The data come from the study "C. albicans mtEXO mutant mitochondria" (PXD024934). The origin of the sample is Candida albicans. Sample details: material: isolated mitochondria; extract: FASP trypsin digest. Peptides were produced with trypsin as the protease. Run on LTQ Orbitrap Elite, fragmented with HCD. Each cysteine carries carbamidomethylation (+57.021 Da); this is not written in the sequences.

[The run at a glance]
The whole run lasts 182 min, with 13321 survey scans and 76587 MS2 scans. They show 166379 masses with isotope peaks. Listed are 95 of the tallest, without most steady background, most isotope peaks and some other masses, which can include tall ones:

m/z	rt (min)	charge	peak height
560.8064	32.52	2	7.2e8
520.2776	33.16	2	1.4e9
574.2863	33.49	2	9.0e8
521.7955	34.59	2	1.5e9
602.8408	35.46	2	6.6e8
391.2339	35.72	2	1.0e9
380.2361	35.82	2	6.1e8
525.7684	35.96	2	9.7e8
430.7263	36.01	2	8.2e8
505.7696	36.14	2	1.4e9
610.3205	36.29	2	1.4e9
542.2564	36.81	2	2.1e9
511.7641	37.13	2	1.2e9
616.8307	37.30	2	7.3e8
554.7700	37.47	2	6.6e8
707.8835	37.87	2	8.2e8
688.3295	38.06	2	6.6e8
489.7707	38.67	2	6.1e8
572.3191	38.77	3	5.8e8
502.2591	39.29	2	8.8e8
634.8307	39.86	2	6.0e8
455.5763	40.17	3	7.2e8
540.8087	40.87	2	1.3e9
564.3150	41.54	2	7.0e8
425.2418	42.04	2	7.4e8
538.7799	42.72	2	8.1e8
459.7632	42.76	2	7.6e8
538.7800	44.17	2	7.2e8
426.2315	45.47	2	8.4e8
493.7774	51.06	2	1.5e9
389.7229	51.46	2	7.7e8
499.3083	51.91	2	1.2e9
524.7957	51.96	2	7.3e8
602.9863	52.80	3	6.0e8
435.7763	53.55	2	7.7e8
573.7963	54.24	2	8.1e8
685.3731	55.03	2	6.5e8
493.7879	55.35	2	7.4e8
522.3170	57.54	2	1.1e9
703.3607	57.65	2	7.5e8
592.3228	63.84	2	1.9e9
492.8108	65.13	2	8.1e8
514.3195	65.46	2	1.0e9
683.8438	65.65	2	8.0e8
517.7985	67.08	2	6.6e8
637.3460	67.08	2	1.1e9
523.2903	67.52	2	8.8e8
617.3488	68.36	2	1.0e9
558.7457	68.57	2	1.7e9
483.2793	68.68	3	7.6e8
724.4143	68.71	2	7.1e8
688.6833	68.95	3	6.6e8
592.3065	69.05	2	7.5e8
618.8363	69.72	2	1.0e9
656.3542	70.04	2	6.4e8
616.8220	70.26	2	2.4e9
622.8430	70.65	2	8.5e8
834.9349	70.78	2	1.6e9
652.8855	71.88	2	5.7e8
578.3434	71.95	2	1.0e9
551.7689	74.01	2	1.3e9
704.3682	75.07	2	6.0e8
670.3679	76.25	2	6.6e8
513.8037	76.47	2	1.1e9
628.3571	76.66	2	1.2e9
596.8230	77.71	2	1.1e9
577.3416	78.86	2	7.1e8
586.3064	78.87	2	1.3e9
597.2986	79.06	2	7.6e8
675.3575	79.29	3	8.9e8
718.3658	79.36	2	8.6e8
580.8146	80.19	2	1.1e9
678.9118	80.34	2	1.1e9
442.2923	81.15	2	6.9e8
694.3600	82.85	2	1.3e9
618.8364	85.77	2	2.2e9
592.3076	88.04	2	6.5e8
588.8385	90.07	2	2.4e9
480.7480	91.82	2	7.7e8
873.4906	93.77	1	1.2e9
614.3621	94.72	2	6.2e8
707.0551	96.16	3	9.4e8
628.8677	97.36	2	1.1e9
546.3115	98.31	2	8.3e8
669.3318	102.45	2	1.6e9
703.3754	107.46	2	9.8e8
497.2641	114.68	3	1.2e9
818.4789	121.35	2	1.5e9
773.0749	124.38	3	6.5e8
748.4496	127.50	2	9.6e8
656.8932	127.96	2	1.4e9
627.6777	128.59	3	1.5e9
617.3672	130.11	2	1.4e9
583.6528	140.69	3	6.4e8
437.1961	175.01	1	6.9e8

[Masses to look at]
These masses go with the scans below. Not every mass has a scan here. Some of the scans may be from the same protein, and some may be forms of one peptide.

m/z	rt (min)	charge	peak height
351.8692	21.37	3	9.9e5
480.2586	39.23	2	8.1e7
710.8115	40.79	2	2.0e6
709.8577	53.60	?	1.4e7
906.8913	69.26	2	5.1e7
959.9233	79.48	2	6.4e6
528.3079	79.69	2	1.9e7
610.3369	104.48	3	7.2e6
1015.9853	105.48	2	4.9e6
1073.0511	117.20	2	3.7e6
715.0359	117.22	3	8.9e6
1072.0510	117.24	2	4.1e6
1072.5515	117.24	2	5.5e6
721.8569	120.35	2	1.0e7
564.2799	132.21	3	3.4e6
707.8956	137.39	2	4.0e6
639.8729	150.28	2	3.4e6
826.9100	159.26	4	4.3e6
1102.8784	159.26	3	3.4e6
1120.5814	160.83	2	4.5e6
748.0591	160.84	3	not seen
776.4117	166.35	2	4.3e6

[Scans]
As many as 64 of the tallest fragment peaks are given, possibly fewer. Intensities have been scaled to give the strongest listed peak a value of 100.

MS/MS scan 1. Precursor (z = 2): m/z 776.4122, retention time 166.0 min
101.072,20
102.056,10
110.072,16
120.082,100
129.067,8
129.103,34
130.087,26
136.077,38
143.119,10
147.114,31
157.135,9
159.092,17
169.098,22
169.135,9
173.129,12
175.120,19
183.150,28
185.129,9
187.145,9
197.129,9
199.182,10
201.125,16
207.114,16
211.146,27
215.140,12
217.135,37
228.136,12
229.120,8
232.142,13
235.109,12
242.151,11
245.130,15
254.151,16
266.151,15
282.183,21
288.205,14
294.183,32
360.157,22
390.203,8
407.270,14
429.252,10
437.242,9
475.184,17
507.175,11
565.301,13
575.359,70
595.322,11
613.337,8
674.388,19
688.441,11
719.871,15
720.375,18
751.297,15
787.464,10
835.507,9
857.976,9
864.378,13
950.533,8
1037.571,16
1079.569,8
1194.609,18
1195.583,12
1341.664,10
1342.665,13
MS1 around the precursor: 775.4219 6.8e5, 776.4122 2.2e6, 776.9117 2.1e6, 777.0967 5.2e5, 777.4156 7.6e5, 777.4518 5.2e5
Leading candidate: LPFDDEFIPALFK (prob. 99%)
Protein: Carbon catabolite-derepressing protein kinase (SNF1, A0A1D8PN61)
Annotation: 147.114 y1 | 294.183 y2 | 407.270 y3 | 575.359 y5 | 688.441 y6 | 835.507 y7 | 1079.569 y9 | 1194.609 y10 | 1341.664 y11 | 719.871 y12^2 | 211.146 b2 | 864.378 b7 | 129.103 y1-H2O | 130.087 y1-NH3 | 183.150 a2 | 282.183 int(IPA) | 360.157 int(PFD) | 390.203 int(EFI) | 429.252 int(FIPA) | 475.184 int(PFDD) | 507.175 int(FDDE) | 751.297 int(PFDDEF) | 102.056 imm E | 120.082 imm F | 720.375 y12^2 isotope | 1342.665 y11 isotope

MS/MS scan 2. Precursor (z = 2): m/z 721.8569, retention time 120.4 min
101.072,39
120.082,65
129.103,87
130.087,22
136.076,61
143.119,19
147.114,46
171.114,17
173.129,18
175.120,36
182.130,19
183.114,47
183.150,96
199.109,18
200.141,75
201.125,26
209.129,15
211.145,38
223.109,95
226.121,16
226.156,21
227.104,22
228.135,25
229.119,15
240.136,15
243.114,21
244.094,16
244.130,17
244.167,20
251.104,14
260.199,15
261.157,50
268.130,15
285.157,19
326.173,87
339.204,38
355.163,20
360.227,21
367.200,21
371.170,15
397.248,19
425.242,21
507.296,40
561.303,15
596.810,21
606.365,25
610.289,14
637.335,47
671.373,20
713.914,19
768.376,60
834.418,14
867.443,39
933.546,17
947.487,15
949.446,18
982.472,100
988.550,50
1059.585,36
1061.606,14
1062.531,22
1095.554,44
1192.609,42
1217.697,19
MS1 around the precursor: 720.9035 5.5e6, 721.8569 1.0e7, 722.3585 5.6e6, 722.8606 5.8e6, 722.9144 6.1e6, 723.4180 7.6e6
Leading candidate: SYPLDVMGEIYR (prob. 99%)
Protein: Carbon catabolite-derepressing protein kinase (SNF1, A0A1D8PN61)
Annotation: 175.120 y1 | 637.335 y5 | 768.376 y6 | 867.443 y7 | 982.472 y8 | 1095.554 y9 | 1192.609 y10 | 596.810 y10^2 | 251.104 b2 | 223.109 a2 | 326.173 int(PLD) | 425.242 int(PLDV) | 136.076 imm Y

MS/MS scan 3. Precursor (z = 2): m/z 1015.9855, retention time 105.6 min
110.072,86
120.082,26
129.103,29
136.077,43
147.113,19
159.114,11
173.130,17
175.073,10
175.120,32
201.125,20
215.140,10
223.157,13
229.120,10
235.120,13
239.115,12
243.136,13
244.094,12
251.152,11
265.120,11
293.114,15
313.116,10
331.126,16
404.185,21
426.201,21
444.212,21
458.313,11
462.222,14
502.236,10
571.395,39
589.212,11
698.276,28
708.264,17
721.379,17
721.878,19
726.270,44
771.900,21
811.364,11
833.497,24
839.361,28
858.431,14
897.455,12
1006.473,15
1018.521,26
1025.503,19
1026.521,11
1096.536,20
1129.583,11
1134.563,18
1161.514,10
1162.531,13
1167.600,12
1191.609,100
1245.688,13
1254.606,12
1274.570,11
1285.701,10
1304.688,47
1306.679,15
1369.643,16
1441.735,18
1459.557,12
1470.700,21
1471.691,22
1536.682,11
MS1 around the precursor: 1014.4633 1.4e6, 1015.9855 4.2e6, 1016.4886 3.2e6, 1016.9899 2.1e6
Leading candidate: SSSSLVTDSAAGATAFSCALK (prob. 90%)
Protein: Alkaline phosphatase (CAALFM_C108780WA, Q5APN0)
Annotation: 147.113 y1 | 897.455 y8 | 1025.503 y10 | 1096.536 y11 | 1167.600 y12 | 1254.606 y13 | 1369.643 y14 | 1470.700 y15 | 175.073 b2 | 462.222 b5 | 1006.473 b11 | 129.103 y1-H2O | 244.094 b3-H2O | 331.126 b4-H2O | 444.212 b5-H2O | 120.082 imm F | 1471.691 y15 isotope

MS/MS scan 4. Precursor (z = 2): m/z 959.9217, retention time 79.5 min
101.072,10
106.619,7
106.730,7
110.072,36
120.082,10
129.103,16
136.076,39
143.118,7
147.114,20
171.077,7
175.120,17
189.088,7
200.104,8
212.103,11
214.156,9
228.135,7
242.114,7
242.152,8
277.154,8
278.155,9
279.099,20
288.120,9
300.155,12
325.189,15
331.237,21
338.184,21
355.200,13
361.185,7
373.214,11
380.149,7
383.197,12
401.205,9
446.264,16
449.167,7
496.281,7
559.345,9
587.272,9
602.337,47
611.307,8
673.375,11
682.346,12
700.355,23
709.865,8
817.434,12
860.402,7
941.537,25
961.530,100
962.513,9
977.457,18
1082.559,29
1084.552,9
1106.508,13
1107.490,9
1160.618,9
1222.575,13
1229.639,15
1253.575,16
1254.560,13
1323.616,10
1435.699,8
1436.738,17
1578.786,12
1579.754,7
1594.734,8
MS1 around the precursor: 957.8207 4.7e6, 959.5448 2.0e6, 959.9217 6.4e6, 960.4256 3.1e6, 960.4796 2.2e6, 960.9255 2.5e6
Leading candidate: YDTSAQFECGSAPNLMK (prob. 99%)
Protein: Carbon catabolite-derepressing protein kinase (SNF1, A0A1D8PN61)
Annotation: 147.114 y1 | 278.155 y2 | 602.337 y5 | 673.375 y6 | 817.434 y8 | 977.457 y9 | 1106.508 y10 | 1253.575 y11 | 279.099 b2 | 380.149 b3 | 129.103 y1-H2O | 449.167 b4-H2O | 325.189 int(PNL) | 101.072 imm Q | 120.082 imm F | 136.076 imm Y

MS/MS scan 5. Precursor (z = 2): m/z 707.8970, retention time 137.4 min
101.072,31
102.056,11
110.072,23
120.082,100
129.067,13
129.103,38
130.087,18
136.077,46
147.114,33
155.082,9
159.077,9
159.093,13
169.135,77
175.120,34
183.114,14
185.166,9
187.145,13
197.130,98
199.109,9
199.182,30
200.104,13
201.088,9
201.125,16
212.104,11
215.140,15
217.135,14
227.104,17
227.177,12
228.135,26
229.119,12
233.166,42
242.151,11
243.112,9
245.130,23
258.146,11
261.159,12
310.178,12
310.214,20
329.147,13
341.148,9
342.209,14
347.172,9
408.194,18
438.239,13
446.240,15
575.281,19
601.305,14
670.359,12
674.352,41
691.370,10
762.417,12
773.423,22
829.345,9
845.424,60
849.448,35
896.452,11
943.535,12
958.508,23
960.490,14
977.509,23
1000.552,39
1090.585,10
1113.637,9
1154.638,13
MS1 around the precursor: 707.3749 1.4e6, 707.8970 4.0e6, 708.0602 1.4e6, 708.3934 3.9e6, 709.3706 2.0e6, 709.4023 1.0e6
Leading candidate: FIPVLPFYYQK (prob. 99%)
Protein: Zinc-ribbon 15 domain-containing protein (CAALFM_C102060WA, A0A1D8PCL9)
Annotation: 147.114 y1 | 438.239 y3 | 601.305 y4 | 845.424 y6 | 958.508 y7 | 1154.638 y9 | 261.159 b2 | 129.103 y1-H2O | 130.087 y1-NH3 | 258.146 y2-NH3 | 233.166 a2 | 310.214 int(IPV) | 408.194 int(PFY) | 101.072 imm Q | 120.082 imm F | 136.077 imm Y

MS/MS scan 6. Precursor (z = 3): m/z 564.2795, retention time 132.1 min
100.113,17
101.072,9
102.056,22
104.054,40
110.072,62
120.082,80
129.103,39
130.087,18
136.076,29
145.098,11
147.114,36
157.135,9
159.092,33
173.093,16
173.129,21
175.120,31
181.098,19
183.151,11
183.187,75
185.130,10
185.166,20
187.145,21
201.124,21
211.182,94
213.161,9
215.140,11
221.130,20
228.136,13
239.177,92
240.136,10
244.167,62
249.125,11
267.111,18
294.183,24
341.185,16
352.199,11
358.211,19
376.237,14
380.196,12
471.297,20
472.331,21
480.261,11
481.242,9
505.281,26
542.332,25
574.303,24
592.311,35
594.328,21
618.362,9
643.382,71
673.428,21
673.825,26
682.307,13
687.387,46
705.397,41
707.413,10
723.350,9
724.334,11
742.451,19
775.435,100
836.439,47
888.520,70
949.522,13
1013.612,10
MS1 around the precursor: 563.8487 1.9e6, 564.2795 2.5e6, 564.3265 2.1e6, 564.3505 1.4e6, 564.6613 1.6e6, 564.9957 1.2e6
Leading candidate: ITIHEIMEDEWFK (prob. 99%)
Protein: Carbon catabolite-derepressing protein kinase (SNF1, A0A1D8PN61)
Annotation: 147.114 y1 | 294.183 y2 | 480.261 y3 | 724.334 y5 | 682.307 y10^2 | 215.140 b2 | 594.328 b5 | 707.413 b6 | 129.103 y1-H2O | 130.087 y1-NH3 | 187.145 a2 | 352.199 int(TIH) | 380.196 int(IHE) | 481.242 int(TIHE) | 102.056 imm E | 104.054 imm M | 110.072 imm H | 120.082 imm F | 159.092 imm W

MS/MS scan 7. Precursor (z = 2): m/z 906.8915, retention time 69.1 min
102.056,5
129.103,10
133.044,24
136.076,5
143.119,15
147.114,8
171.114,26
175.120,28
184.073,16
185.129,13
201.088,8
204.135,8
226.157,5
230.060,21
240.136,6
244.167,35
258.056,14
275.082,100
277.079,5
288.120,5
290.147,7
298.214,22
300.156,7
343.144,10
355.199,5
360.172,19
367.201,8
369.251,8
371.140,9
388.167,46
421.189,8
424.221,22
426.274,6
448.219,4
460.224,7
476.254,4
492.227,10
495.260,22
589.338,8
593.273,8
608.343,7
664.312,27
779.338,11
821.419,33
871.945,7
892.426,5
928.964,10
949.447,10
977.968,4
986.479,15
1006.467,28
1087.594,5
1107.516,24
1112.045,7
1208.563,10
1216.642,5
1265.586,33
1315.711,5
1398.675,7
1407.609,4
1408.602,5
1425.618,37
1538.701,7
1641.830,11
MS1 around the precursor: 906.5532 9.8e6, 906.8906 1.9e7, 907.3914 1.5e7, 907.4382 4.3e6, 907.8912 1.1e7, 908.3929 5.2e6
Leading candidate: CNICGTTGGLDATAMDR (prob. 99%)
Protein: Zinc-ribbon 15 domain-containing protein (CAALFM_C102060WA, A0A1D8PCL9)
Annotation: 175.120 y1 | 290.147 y2 | 421.189 y3 | 492.227 y4 | 593.273 y5 | 664.312 y6 | 779.338 y7 | 892.426 y8 | 949.447 y9 | 1006.467 y10 | 1107.516 y11 | 1208.563 y12 | 1265.586 y13 | 1425.618 y14 | 1538.701 y15 | 275.082 b2 | 388.167 b3 | 1407.609 y14-H2O | 1408.602 y14-NH3 | 258.056 b2-NH3 | 371.140 b3-NH3 | 133.044 a1 | 360.172 a3 | 143.119 int(GL-CO) | 171.114 int(GL) | 288.120 int(DAT) | 300.156 int(LDA)

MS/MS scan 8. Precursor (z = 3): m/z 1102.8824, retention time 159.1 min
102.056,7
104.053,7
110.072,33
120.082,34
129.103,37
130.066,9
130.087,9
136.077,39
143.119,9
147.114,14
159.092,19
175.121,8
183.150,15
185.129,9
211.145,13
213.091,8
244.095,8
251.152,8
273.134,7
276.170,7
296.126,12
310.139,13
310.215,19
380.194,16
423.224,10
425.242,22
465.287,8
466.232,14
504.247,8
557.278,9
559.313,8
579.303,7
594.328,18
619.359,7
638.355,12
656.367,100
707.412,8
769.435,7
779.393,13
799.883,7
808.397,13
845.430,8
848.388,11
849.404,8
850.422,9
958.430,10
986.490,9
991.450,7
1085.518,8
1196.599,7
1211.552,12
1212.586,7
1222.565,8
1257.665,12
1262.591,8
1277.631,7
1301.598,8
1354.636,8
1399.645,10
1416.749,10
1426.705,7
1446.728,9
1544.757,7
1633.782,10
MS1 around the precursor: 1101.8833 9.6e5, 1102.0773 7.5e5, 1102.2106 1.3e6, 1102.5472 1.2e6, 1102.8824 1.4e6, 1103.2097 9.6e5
Leading candidate: ITIHEIMEDEWFKQDMPDYLLPPDLSK via the M+3 peak (prob. 90%)
Protein: Carbon catabolite-derepressing protein kinase (SNF1, A0A1D8PN61)
Annotation: 147.114 y1 | 559.313 y5 | 656.367 y6 | 769.435 y7 | 1257.665 y11 | 465.287 b4 | 594.328 b5 | 707.412 b6 | 1211.552 b10 | 958.430 b15^2 | 129.103 y1-H2O | 130.087 y1-NH3 | 638.355 y6-H2O | 310.215 b3-H2O | 183.150 int(LP-CO) | 211.145 int(LP) | 244.095 int(QD) | 251.152 int(IH) | 276.170 int(FK) | 310.139 int(PPD) | 380.194 int(IHE) | 423.224 int(LPPD) | 102.056 imm E | 104.053 imm M | 110.072 imm H | 120.082 imm F | 136.077 imm Y | 159.092 imm W

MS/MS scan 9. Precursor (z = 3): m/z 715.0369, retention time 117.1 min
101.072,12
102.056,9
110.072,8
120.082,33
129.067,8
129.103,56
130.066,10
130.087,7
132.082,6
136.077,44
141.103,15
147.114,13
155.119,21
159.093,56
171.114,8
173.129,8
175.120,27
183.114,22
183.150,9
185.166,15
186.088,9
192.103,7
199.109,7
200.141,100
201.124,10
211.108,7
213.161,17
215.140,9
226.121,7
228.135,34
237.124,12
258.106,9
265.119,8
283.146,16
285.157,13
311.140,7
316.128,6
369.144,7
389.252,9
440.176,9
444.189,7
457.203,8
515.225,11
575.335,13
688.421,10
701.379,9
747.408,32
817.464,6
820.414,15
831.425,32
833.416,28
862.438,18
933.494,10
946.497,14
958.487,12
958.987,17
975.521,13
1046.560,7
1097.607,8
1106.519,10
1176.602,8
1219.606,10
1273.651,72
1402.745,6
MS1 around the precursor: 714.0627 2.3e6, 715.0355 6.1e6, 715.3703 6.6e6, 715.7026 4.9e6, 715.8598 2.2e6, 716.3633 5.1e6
Leading candidate: NLGAEWAKPTEEELWTIR (prob. 99%)
Protein: Carbon catabolite-derepressing protein kinase (SNF1, A0A1D8PN61)
Annotation: 175.120 y1 | 389.252 y3 | 575.335 y4 | 688.421 y5 | 817.464 y6 | 946.497 y7 | 1176.602 y9 | 1273.651 y10 | 701.379 y11^2 | 958.487 y16^2 | 228.135 b2 | 285.157 b3 | 211.108 b2-NH3 | 200.141 a2 | 444.189 int(GAEW) | 102.056 imm E | 159.093 imm W | 958.987 y16^2 isotope

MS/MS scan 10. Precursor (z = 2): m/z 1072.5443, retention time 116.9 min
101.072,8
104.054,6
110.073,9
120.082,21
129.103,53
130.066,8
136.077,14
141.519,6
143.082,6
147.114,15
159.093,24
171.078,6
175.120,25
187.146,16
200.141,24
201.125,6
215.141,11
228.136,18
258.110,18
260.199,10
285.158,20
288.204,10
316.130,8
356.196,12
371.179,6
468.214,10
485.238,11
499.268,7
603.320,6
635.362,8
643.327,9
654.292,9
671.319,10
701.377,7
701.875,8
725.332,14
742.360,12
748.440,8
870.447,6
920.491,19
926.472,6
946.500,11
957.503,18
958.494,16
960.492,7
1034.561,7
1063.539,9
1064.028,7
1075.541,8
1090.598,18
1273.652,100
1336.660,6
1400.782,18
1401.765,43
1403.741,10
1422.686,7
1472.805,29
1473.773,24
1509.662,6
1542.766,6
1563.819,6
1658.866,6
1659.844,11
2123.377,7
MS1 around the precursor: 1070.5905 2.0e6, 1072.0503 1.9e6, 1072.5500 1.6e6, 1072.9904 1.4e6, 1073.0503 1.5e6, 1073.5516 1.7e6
Leading candidate: NLGAEWAKPTEEELWTIR via the M+1 peak (prob. 90%)
Protein: Carbon catabolite-derepressing protein kinase (SNF1, A0A1D8PN61)
Annotation: 175.120 y1 | 288.204 y2 | 946.500 y7 | 1075.541 y8 | 1273.652 y10 | 701.377 y11^2 | 1658.866 y13 | 958.494 y16^2 | 228.136 b2 | 285.158 b3 | 356.196 b4 | 485.238 b5 | 671.319 b6 | 742.360 b7 | 870.447 b8 | 468.214 b5-NH3 | 654.292 b6-NH3 | 725.332 b7-NH3 | 200.141 a2 | 643.327 a6 | 1063.539 parent-NH3^2 | 187.146 int(TI-CO) | 215.141 int(TI) | 258.110 int(GAE) | 316.130 int(EW) | 159.093 imm W | 701.875 y11^2 isotope

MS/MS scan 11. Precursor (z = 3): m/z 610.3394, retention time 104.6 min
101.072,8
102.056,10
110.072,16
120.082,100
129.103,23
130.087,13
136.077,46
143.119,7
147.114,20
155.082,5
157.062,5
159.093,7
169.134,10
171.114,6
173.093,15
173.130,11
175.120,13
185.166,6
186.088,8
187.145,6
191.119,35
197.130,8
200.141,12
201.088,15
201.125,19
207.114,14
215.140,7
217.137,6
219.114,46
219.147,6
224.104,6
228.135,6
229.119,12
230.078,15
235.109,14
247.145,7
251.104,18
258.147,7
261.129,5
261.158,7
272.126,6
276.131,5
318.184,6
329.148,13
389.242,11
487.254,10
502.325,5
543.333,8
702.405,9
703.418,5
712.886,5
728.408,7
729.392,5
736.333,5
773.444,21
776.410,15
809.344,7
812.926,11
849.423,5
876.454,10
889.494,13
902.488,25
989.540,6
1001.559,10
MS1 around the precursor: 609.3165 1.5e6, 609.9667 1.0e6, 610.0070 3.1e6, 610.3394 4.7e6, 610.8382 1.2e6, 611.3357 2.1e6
Leading candidate: unidentified

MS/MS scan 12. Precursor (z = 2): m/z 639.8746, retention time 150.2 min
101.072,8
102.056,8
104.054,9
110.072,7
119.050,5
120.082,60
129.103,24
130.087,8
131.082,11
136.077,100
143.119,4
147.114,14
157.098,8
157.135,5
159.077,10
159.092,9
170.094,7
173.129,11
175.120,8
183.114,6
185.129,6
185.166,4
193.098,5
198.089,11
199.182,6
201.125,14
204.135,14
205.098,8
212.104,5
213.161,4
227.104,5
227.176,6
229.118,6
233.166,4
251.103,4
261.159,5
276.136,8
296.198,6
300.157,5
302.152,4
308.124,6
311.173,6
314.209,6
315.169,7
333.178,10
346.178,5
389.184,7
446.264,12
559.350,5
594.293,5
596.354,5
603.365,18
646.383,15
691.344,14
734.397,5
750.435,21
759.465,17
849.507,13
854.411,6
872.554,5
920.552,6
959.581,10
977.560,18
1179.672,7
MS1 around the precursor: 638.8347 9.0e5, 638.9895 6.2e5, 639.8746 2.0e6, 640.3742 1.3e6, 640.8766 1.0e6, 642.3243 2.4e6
Leading candidate: VGYSILSILEGK (prob. 99%)
Protein: Origin recognition complex subunit 2 family protein (FOB64_005600, A0A8H6F261)
Annotation: 147.114 y1 | 204.135 y2 | 333.178 y3 | 446.264 y4 | 559.350 y5 | 646.383 y6 | 759.465 y7 | 872.554 y8 | 959.581 y9 | 1179.672 y11 | 157.098 b2 | 130.087 y1-NH3 | 315.169 y3-H2O | 302.152 b3-H2O | 389.184 b4-H2O | 129.103 a2 | 296.198 int(SIL-H2O) | 300.157 int(LEG) | 308.124 int(GYS) | 314.209 int(SIL) | 102.056 imm E | 136.077 imm Y

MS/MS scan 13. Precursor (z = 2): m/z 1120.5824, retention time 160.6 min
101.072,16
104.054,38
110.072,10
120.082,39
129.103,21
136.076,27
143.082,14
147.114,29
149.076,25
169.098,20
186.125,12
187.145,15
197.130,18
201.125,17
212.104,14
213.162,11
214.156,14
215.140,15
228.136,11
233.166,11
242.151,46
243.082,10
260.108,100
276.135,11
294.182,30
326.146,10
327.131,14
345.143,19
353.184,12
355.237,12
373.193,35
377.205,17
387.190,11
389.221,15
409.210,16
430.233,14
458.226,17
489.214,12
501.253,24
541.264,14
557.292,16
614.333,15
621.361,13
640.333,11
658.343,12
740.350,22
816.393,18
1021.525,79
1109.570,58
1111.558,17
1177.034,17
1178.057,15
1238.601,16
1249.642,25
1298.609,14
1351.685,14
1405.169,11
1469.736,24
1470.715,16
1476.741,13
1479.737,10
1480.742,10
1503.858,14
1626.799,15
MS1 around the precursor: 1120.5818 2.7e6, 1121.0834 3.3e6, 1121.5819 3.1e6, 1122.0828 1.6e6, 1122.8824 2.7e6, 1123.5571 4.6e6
Leading candidate: MQIQLFQLEPNNYLVDFK (prob. 99%)
Protein: Carbon catabolite-derepressing protein kinase (SNF1, A0A1D8PN61)
Annotation: 147.114 y1 | 294.182 y2 | 409.210 y3 | 621.361 y5 | 1109.570 y9 | 1238.601 y10 | 1351.685 y11 | 1479.737 y12 | 1626.799 y13 | 260.108 b2 | 373.193 b3 | 501.253 b4 | 614.333 b5 | 129.103 y1-H2O | 243.082 b2-NH3 | 1111.558 parent-H2O^2 | 326.146 int(PNN) | 355.237 int(IQL) | 389.221 int(QLF) | 489.214 int(PNNY) | 101.072 imm Q | 104.054 imm M | 120.082 imm F | 136.076 imm Y | 1480.742 y12 isotope

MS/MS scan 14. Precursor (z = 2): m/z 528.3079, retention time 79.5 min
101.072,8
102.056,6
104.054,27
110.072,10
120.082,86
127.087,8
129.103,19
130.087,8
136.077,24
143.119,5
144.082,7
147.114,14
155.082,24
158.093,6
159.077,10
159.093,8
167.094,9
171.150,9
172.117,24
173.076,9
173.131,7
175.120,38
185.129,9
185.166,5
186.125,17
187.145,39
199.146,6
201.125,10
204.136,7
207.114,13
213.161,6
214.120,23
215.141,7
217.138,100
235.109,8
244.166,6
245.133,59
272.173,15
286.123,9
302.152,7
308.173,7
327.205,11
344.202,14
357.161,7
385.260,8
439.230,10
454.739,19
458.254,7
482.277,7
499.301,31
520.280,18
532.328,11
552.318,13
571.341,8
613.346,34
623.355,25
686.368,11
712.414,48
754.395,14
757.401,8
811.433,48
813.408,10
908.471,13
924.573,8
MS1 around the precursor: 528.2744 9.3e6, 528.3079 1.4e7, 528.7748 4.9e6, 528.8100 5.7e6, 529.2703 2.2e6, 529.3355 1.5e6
Leading candidate: MLVVNPLNR (prob. 99%)
Protein: Carbon catabolite-derepressing protein kinase (SNF1, A0A1D8PN61)
Annotation: 175.120 y1 | 499.301 y4 | 613.346 y5 | 712.414 y6 | 924.573 y8 | 245.133 b2 | 344.202 b3 | 158.093 y1-NH3 | 482.277 y4-NH3 | 217.138 a2 | 104.054 imm M
Likely co-fragmented peptide: FPGMAITYR, 2+, precursor 528.27. Ions: 302.152 b3 | 439.230 y3 | 552.318 y4 | 623.355 y5 | 754.395 y6 | 908.471 y8

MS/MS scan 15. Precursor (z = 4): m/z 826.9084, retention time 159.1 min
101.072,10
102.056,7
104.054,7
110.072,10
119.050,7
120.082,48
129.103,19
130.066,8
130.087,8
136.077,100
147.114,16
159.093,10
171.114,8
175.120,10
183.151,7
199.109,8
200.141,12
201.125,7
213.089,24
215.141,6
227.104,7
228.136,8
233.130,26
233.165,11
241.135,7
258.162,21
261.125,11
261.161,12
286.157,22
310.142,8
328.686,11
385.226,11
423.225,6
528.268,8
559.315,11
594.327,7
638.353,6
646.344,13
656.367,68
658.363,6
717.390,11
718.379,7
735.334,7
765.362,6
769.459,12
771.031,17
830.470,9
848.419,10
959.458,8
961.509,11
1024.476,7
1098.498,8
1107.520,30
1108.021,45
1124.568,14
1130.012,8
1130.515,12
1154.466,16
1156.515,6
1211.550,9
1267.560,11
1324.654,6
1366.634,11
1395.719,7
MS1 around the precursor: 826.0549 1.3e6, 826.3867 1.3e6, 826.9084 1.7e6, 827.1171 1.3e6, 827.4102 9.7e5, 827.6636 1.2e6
Leading candidate: ITIHEIMEDEWFKQDMPDYLLPPDLSK via the M+1 peak (prob. 85%) or something else (prob. 15%)
Protein: Carbon catabolite-derepressing protein kinase (SNF1, A0A1D8PN61)
Annotation: 147.114 y1 | 559.315 y5 | 656.367 y6 | 328.686 y6^2 | 769.459 y7 | 385.226 y7^2 | 215.141 b2 | 594.327 b5 | 1211.550 b10 | 1130.012 b18^2 | 129.103 y1-H2O | 130.087 y1-NH3 | 638.353 y6-H2O | 310.142 int(PPD) | 423.225 int(LPPD) | 101.072 imm Q | 102.056 imm E | 104.054 imm M | 110.072 imm H | 120.082 imm F | 136.077 imm Y | 159.093 imm W | 1130.515 b18^2 isotope

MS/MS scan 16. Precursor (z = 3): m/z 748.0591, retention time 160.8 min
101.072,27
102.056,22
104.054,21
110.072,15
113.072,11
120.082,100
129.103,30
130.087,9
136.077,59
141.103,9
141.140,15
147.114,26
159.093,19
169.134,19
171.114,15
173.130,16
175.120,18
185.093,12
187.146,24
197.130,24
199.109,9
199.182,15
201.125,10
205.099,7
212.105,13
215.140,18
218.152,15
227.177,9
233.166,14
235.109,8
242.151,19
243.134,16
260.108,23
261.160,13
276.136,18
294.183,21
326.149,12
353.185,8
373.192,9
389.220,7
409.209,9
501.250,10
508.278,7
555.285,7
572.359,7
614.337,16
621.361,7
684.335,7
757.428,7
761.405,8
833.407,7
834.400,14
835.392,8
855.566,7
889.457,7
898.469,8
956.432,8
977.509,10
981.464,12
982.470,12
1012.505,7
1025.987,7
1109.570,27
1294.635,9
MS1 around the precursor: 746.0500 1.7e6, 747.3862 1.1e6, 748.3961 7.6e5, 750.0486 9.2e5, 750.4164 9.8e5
Leading candidate: MQIQLFQLEPNNYLVDFK via the M+2 peak (prob. 99%)
Protein: Carbon catabolite-derepressing protein kinase (SNF1, A0A1D8PN61)
Annotation: 147.114 y1 | 294.183 y2 | 409.209 y3 | 508.278 y4 | 621.361 y5 | 898.469 y7 | 1012.505 y8 | 1109.570 y9 | 555.285 y9^2 | 260.108 b2 | 373.192 b3 | 501.250 b4 | 614.337 b5 | 761.405 b6 | 889.457 b7 | 129.103 y1-H2O | 130.087 y1-NH3 | 326.149 int(PNN) | 389.220 int(QLF) | 101.072 imm Q | 102.056 imm E | 104.054 imm M | 120.082 imm F | 136.077 imm Y

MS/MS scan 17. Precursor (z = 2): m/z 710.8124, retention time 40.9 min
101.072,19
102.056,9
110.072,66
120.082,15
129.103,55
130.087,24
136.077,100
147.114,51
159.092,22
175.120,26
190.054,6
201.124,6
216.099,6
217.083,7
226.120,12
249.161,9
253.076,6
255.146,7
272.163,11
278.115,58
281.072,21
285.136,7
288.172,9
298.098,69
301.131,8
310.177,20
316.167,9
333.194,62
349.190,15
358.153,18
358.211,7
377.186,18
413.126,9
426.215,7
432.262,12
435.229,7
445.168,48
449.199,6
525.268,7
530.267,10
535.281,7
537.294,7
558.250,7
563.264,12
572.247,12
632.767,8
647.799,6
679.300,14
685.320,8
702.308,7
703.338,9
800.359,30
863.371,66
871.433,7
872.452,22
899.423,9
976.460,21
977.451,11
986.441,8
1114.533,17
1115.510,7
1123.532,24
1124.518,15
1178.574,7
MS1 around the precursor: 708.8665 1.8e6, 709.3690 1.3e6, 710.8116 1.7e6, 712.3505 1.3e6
Leading candidate: CHFLPTSEGGCR (prob. 90%)
Protein: Alkaline phosphatase (CAALFM_C108780WA, Q5APN0)
Annotation: 175.120 y1 | 449.199 y4 | 863.371 y8 | 976.460 y9 | 1123.532 y10 | 298.098 b2 | 445.168 b3 | 558.250 b4 | 702.308 parent-NH3^2 | 102.056 imm E | 110.072 imm H | 120.082 imm F

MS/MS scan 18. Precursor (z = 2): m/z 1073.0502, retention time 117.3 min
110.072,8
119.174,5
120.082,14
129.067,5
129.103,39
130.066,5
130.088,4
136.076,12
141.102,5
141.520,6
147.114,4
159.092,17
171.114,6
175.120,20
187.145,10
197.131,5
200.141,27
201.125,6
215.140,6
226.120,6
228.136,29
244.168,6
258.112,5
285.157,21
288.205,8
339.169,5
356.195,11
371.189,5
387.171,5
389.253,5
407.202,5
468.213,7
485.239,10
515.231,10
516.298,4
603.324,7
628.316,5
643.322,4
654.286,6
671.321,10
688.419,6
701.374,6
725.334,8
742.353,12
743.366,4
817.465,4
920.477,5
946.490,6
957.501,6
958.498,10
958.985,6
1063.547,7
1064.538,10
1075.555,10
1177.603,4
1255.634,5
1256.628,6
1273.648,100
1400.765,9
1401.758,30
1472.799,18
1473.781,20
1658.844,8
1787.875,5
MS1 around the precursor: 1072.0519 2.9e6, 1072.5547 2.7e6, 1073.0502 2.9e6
Leading candidate: NLGAEWAKPTEEELWTIR via the M+2 peak (prob. 99%)
Protein: Carbon catabolite-derepressing protein kinase (SNF1, A0A1D8PN61)
Annotation: 175.120 y1 | 288.205 y2 | 389.253 y3 | 688.419 y5 | 817.465 y6 | 946.490 y7 | 1075.555 y8 | 1273.648 y10 | 1401.758 y11 | 701.374 y11^2 | 1472.799 y12 | 1658.844 y13 | 958.498 y16^2 | 228.136 b2 | 285.157 b3 | 356.195 b4 | 485.239 b5 | 671.321 b6 | 742.353 b7 | 1255.634 y10-H2O | 1256.628 y10-NH3 | 628.316 y10-H2O^2 | 339.169 b4-NH3 | 468.213 b5-NH3 | 654.286 b6-NH3 | 725.334 b7-NH3 | 200.141 a2 | 643.322 a6 | 1063.547 parent-NH3^2 | 129.067 int(GA) | 171.114 int(LG) | 187.145 int(TI-CO) | 197.131 int(TI-H2O) | 215.140 int(TI) | 258.112 int(GAE) | 387.171 int(AEW) | 159.092 imm W

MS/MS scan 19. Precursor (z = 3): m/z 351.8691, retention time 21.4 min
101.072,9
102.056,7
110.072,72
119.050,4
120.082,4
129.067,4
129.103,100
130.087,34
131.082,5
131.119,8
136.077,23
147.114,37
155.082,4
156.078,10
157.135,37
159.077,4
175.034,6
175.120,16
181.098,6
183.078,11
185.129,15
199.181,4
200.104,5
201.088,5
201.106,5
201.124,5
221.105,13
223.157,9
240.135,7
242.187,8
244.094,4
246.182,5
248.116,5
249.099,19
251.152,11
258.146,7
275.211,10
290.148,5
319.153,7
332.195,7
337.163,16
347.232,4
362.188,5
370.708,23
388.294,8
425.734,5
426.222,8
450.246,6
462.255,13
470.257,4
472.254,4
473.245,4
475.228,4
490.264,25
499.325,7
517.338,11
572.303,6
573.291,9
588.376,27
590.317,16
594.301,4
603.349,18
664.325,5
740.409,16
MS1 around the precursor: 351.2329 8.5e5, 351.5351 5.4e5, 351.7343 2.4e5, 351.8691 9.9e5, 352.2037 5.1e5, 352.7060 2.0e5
Leading candidate: LAQHLGTGQK via the M+1 peak (prob. 99%)
Protein: Carbon catabolite-derepressing protein kinase (SNF1, A0A1D8PN61)
Annotation: 147.114 y1 | 332.195 y3 | 490.264 y5 | 603.349 y6 | 740.409 y7 | 370.708 y7^2 | 470.257 y9^2 | 185.129 b2 | 450.246 b4 | 129.103 y1-H2O | 130.087 y1-NH3 | 258.146 y2-NH3 | 472.254 y5-H2O | 425.734 y8-H2O^2 | 426.222 y8-NH3^2 | 157.135 a2 | 131.082 int(GT-CO) | 159.077 int(GT) | 200.104 int(AQ) | 223.157 int(HL-CO) | 251.152 int(HL) | 337.163 int(AQH) | 101.072 imm Q | 110.072 imm H

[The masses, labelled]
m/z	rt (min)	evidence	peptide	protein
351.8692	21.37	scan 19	LAQHLGTGQK via the M+1 peak	SNF1
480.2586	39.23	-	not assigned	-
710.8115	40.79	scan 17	CHFLPTSEGGCR	Alkaline phosphatase (Q5APN0)
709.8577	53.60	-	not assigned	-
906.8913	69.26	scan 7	CNICGTTGGLDATAMDR	Zinc-ribbon 15 domain-containing protein (A0A1D8PCL9)
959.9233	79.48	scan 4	YDTSAQFECGSAPNLMK	SNF1
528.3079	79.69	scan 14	MLVVNPLNR	SNF1
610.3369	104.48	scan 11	not assigned	-
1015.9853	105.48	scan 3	SSSSLVTDSAAGATAFSCALK	Alkaline phosphatase (Q5APN0)
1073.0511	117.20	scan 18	NLGAEWAKPTEEELWTIR via the M+2 peak	SNF1
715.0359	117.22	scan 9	NLGAEWAKPTEEELWTIR	SNF1
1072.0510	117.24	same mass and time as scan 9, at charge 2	NLGAEWAKPTEEELWTIR	SNF1
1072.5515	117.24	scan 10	NLGAEWAKPTEEELWTIR via the M+1 peak	SNF1
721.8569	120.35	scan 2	SYPLDVMGEIYR	SNF1
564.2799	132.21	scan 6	ITIHEIMEDEWFK	SNF1
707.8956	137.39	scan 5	FIPVLPFYYQK	Zinc-ribbon 15 domain-containing protein (A0A1D8PCL9)
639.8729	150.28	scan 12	VGYSILSILEGK	Origin recognition complex subunit 2 family protein (A0A8H6F261)
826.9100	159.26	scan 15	ITIHEIMEDEWFKQDMPDYLLPPDLSK via the M+1 peak	SNF1
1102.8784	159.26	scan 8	ITIHEIMEDEWFKQDMPDYLLPPDLSK via the M+3 peak	SNF1
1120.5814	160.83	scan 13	MQIQLFQLEPNNYLVDFK	SNF1
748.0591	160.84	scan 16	MQIQLFQLEPNNYLVDFK via the M+2 peak	SNF1
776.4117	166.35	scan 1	LPFDDEFIPALFK	SNF1

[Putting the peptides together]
- Scans 1, 2, 4, 6, 8, 9, 10, 13, 14, 15, 16, 18 and 19: 9 peptides of Carbon catabolite-derepressing protein kinase (SNF1, A0A1D8PN61). These scans cover residues 69-78, 248-260, 284-319, 494-505, 509-526 and 531-565 of its 618 residues.
- Scans 3 and 17: 2 peptides of Alkaline phosphatase (CAALFM_C108780WA, Q5APN0). These scans cover residues 116-136 and 217-228 of its 551 residues.
- Scans 5 and 7: 2 peptides of Zinc-ribbon 15 domain-containing protein (CAALFM_C102060WA, A0A1D8PCL9). These scans cover residues 48-58 and 62-78 of its 88 residues.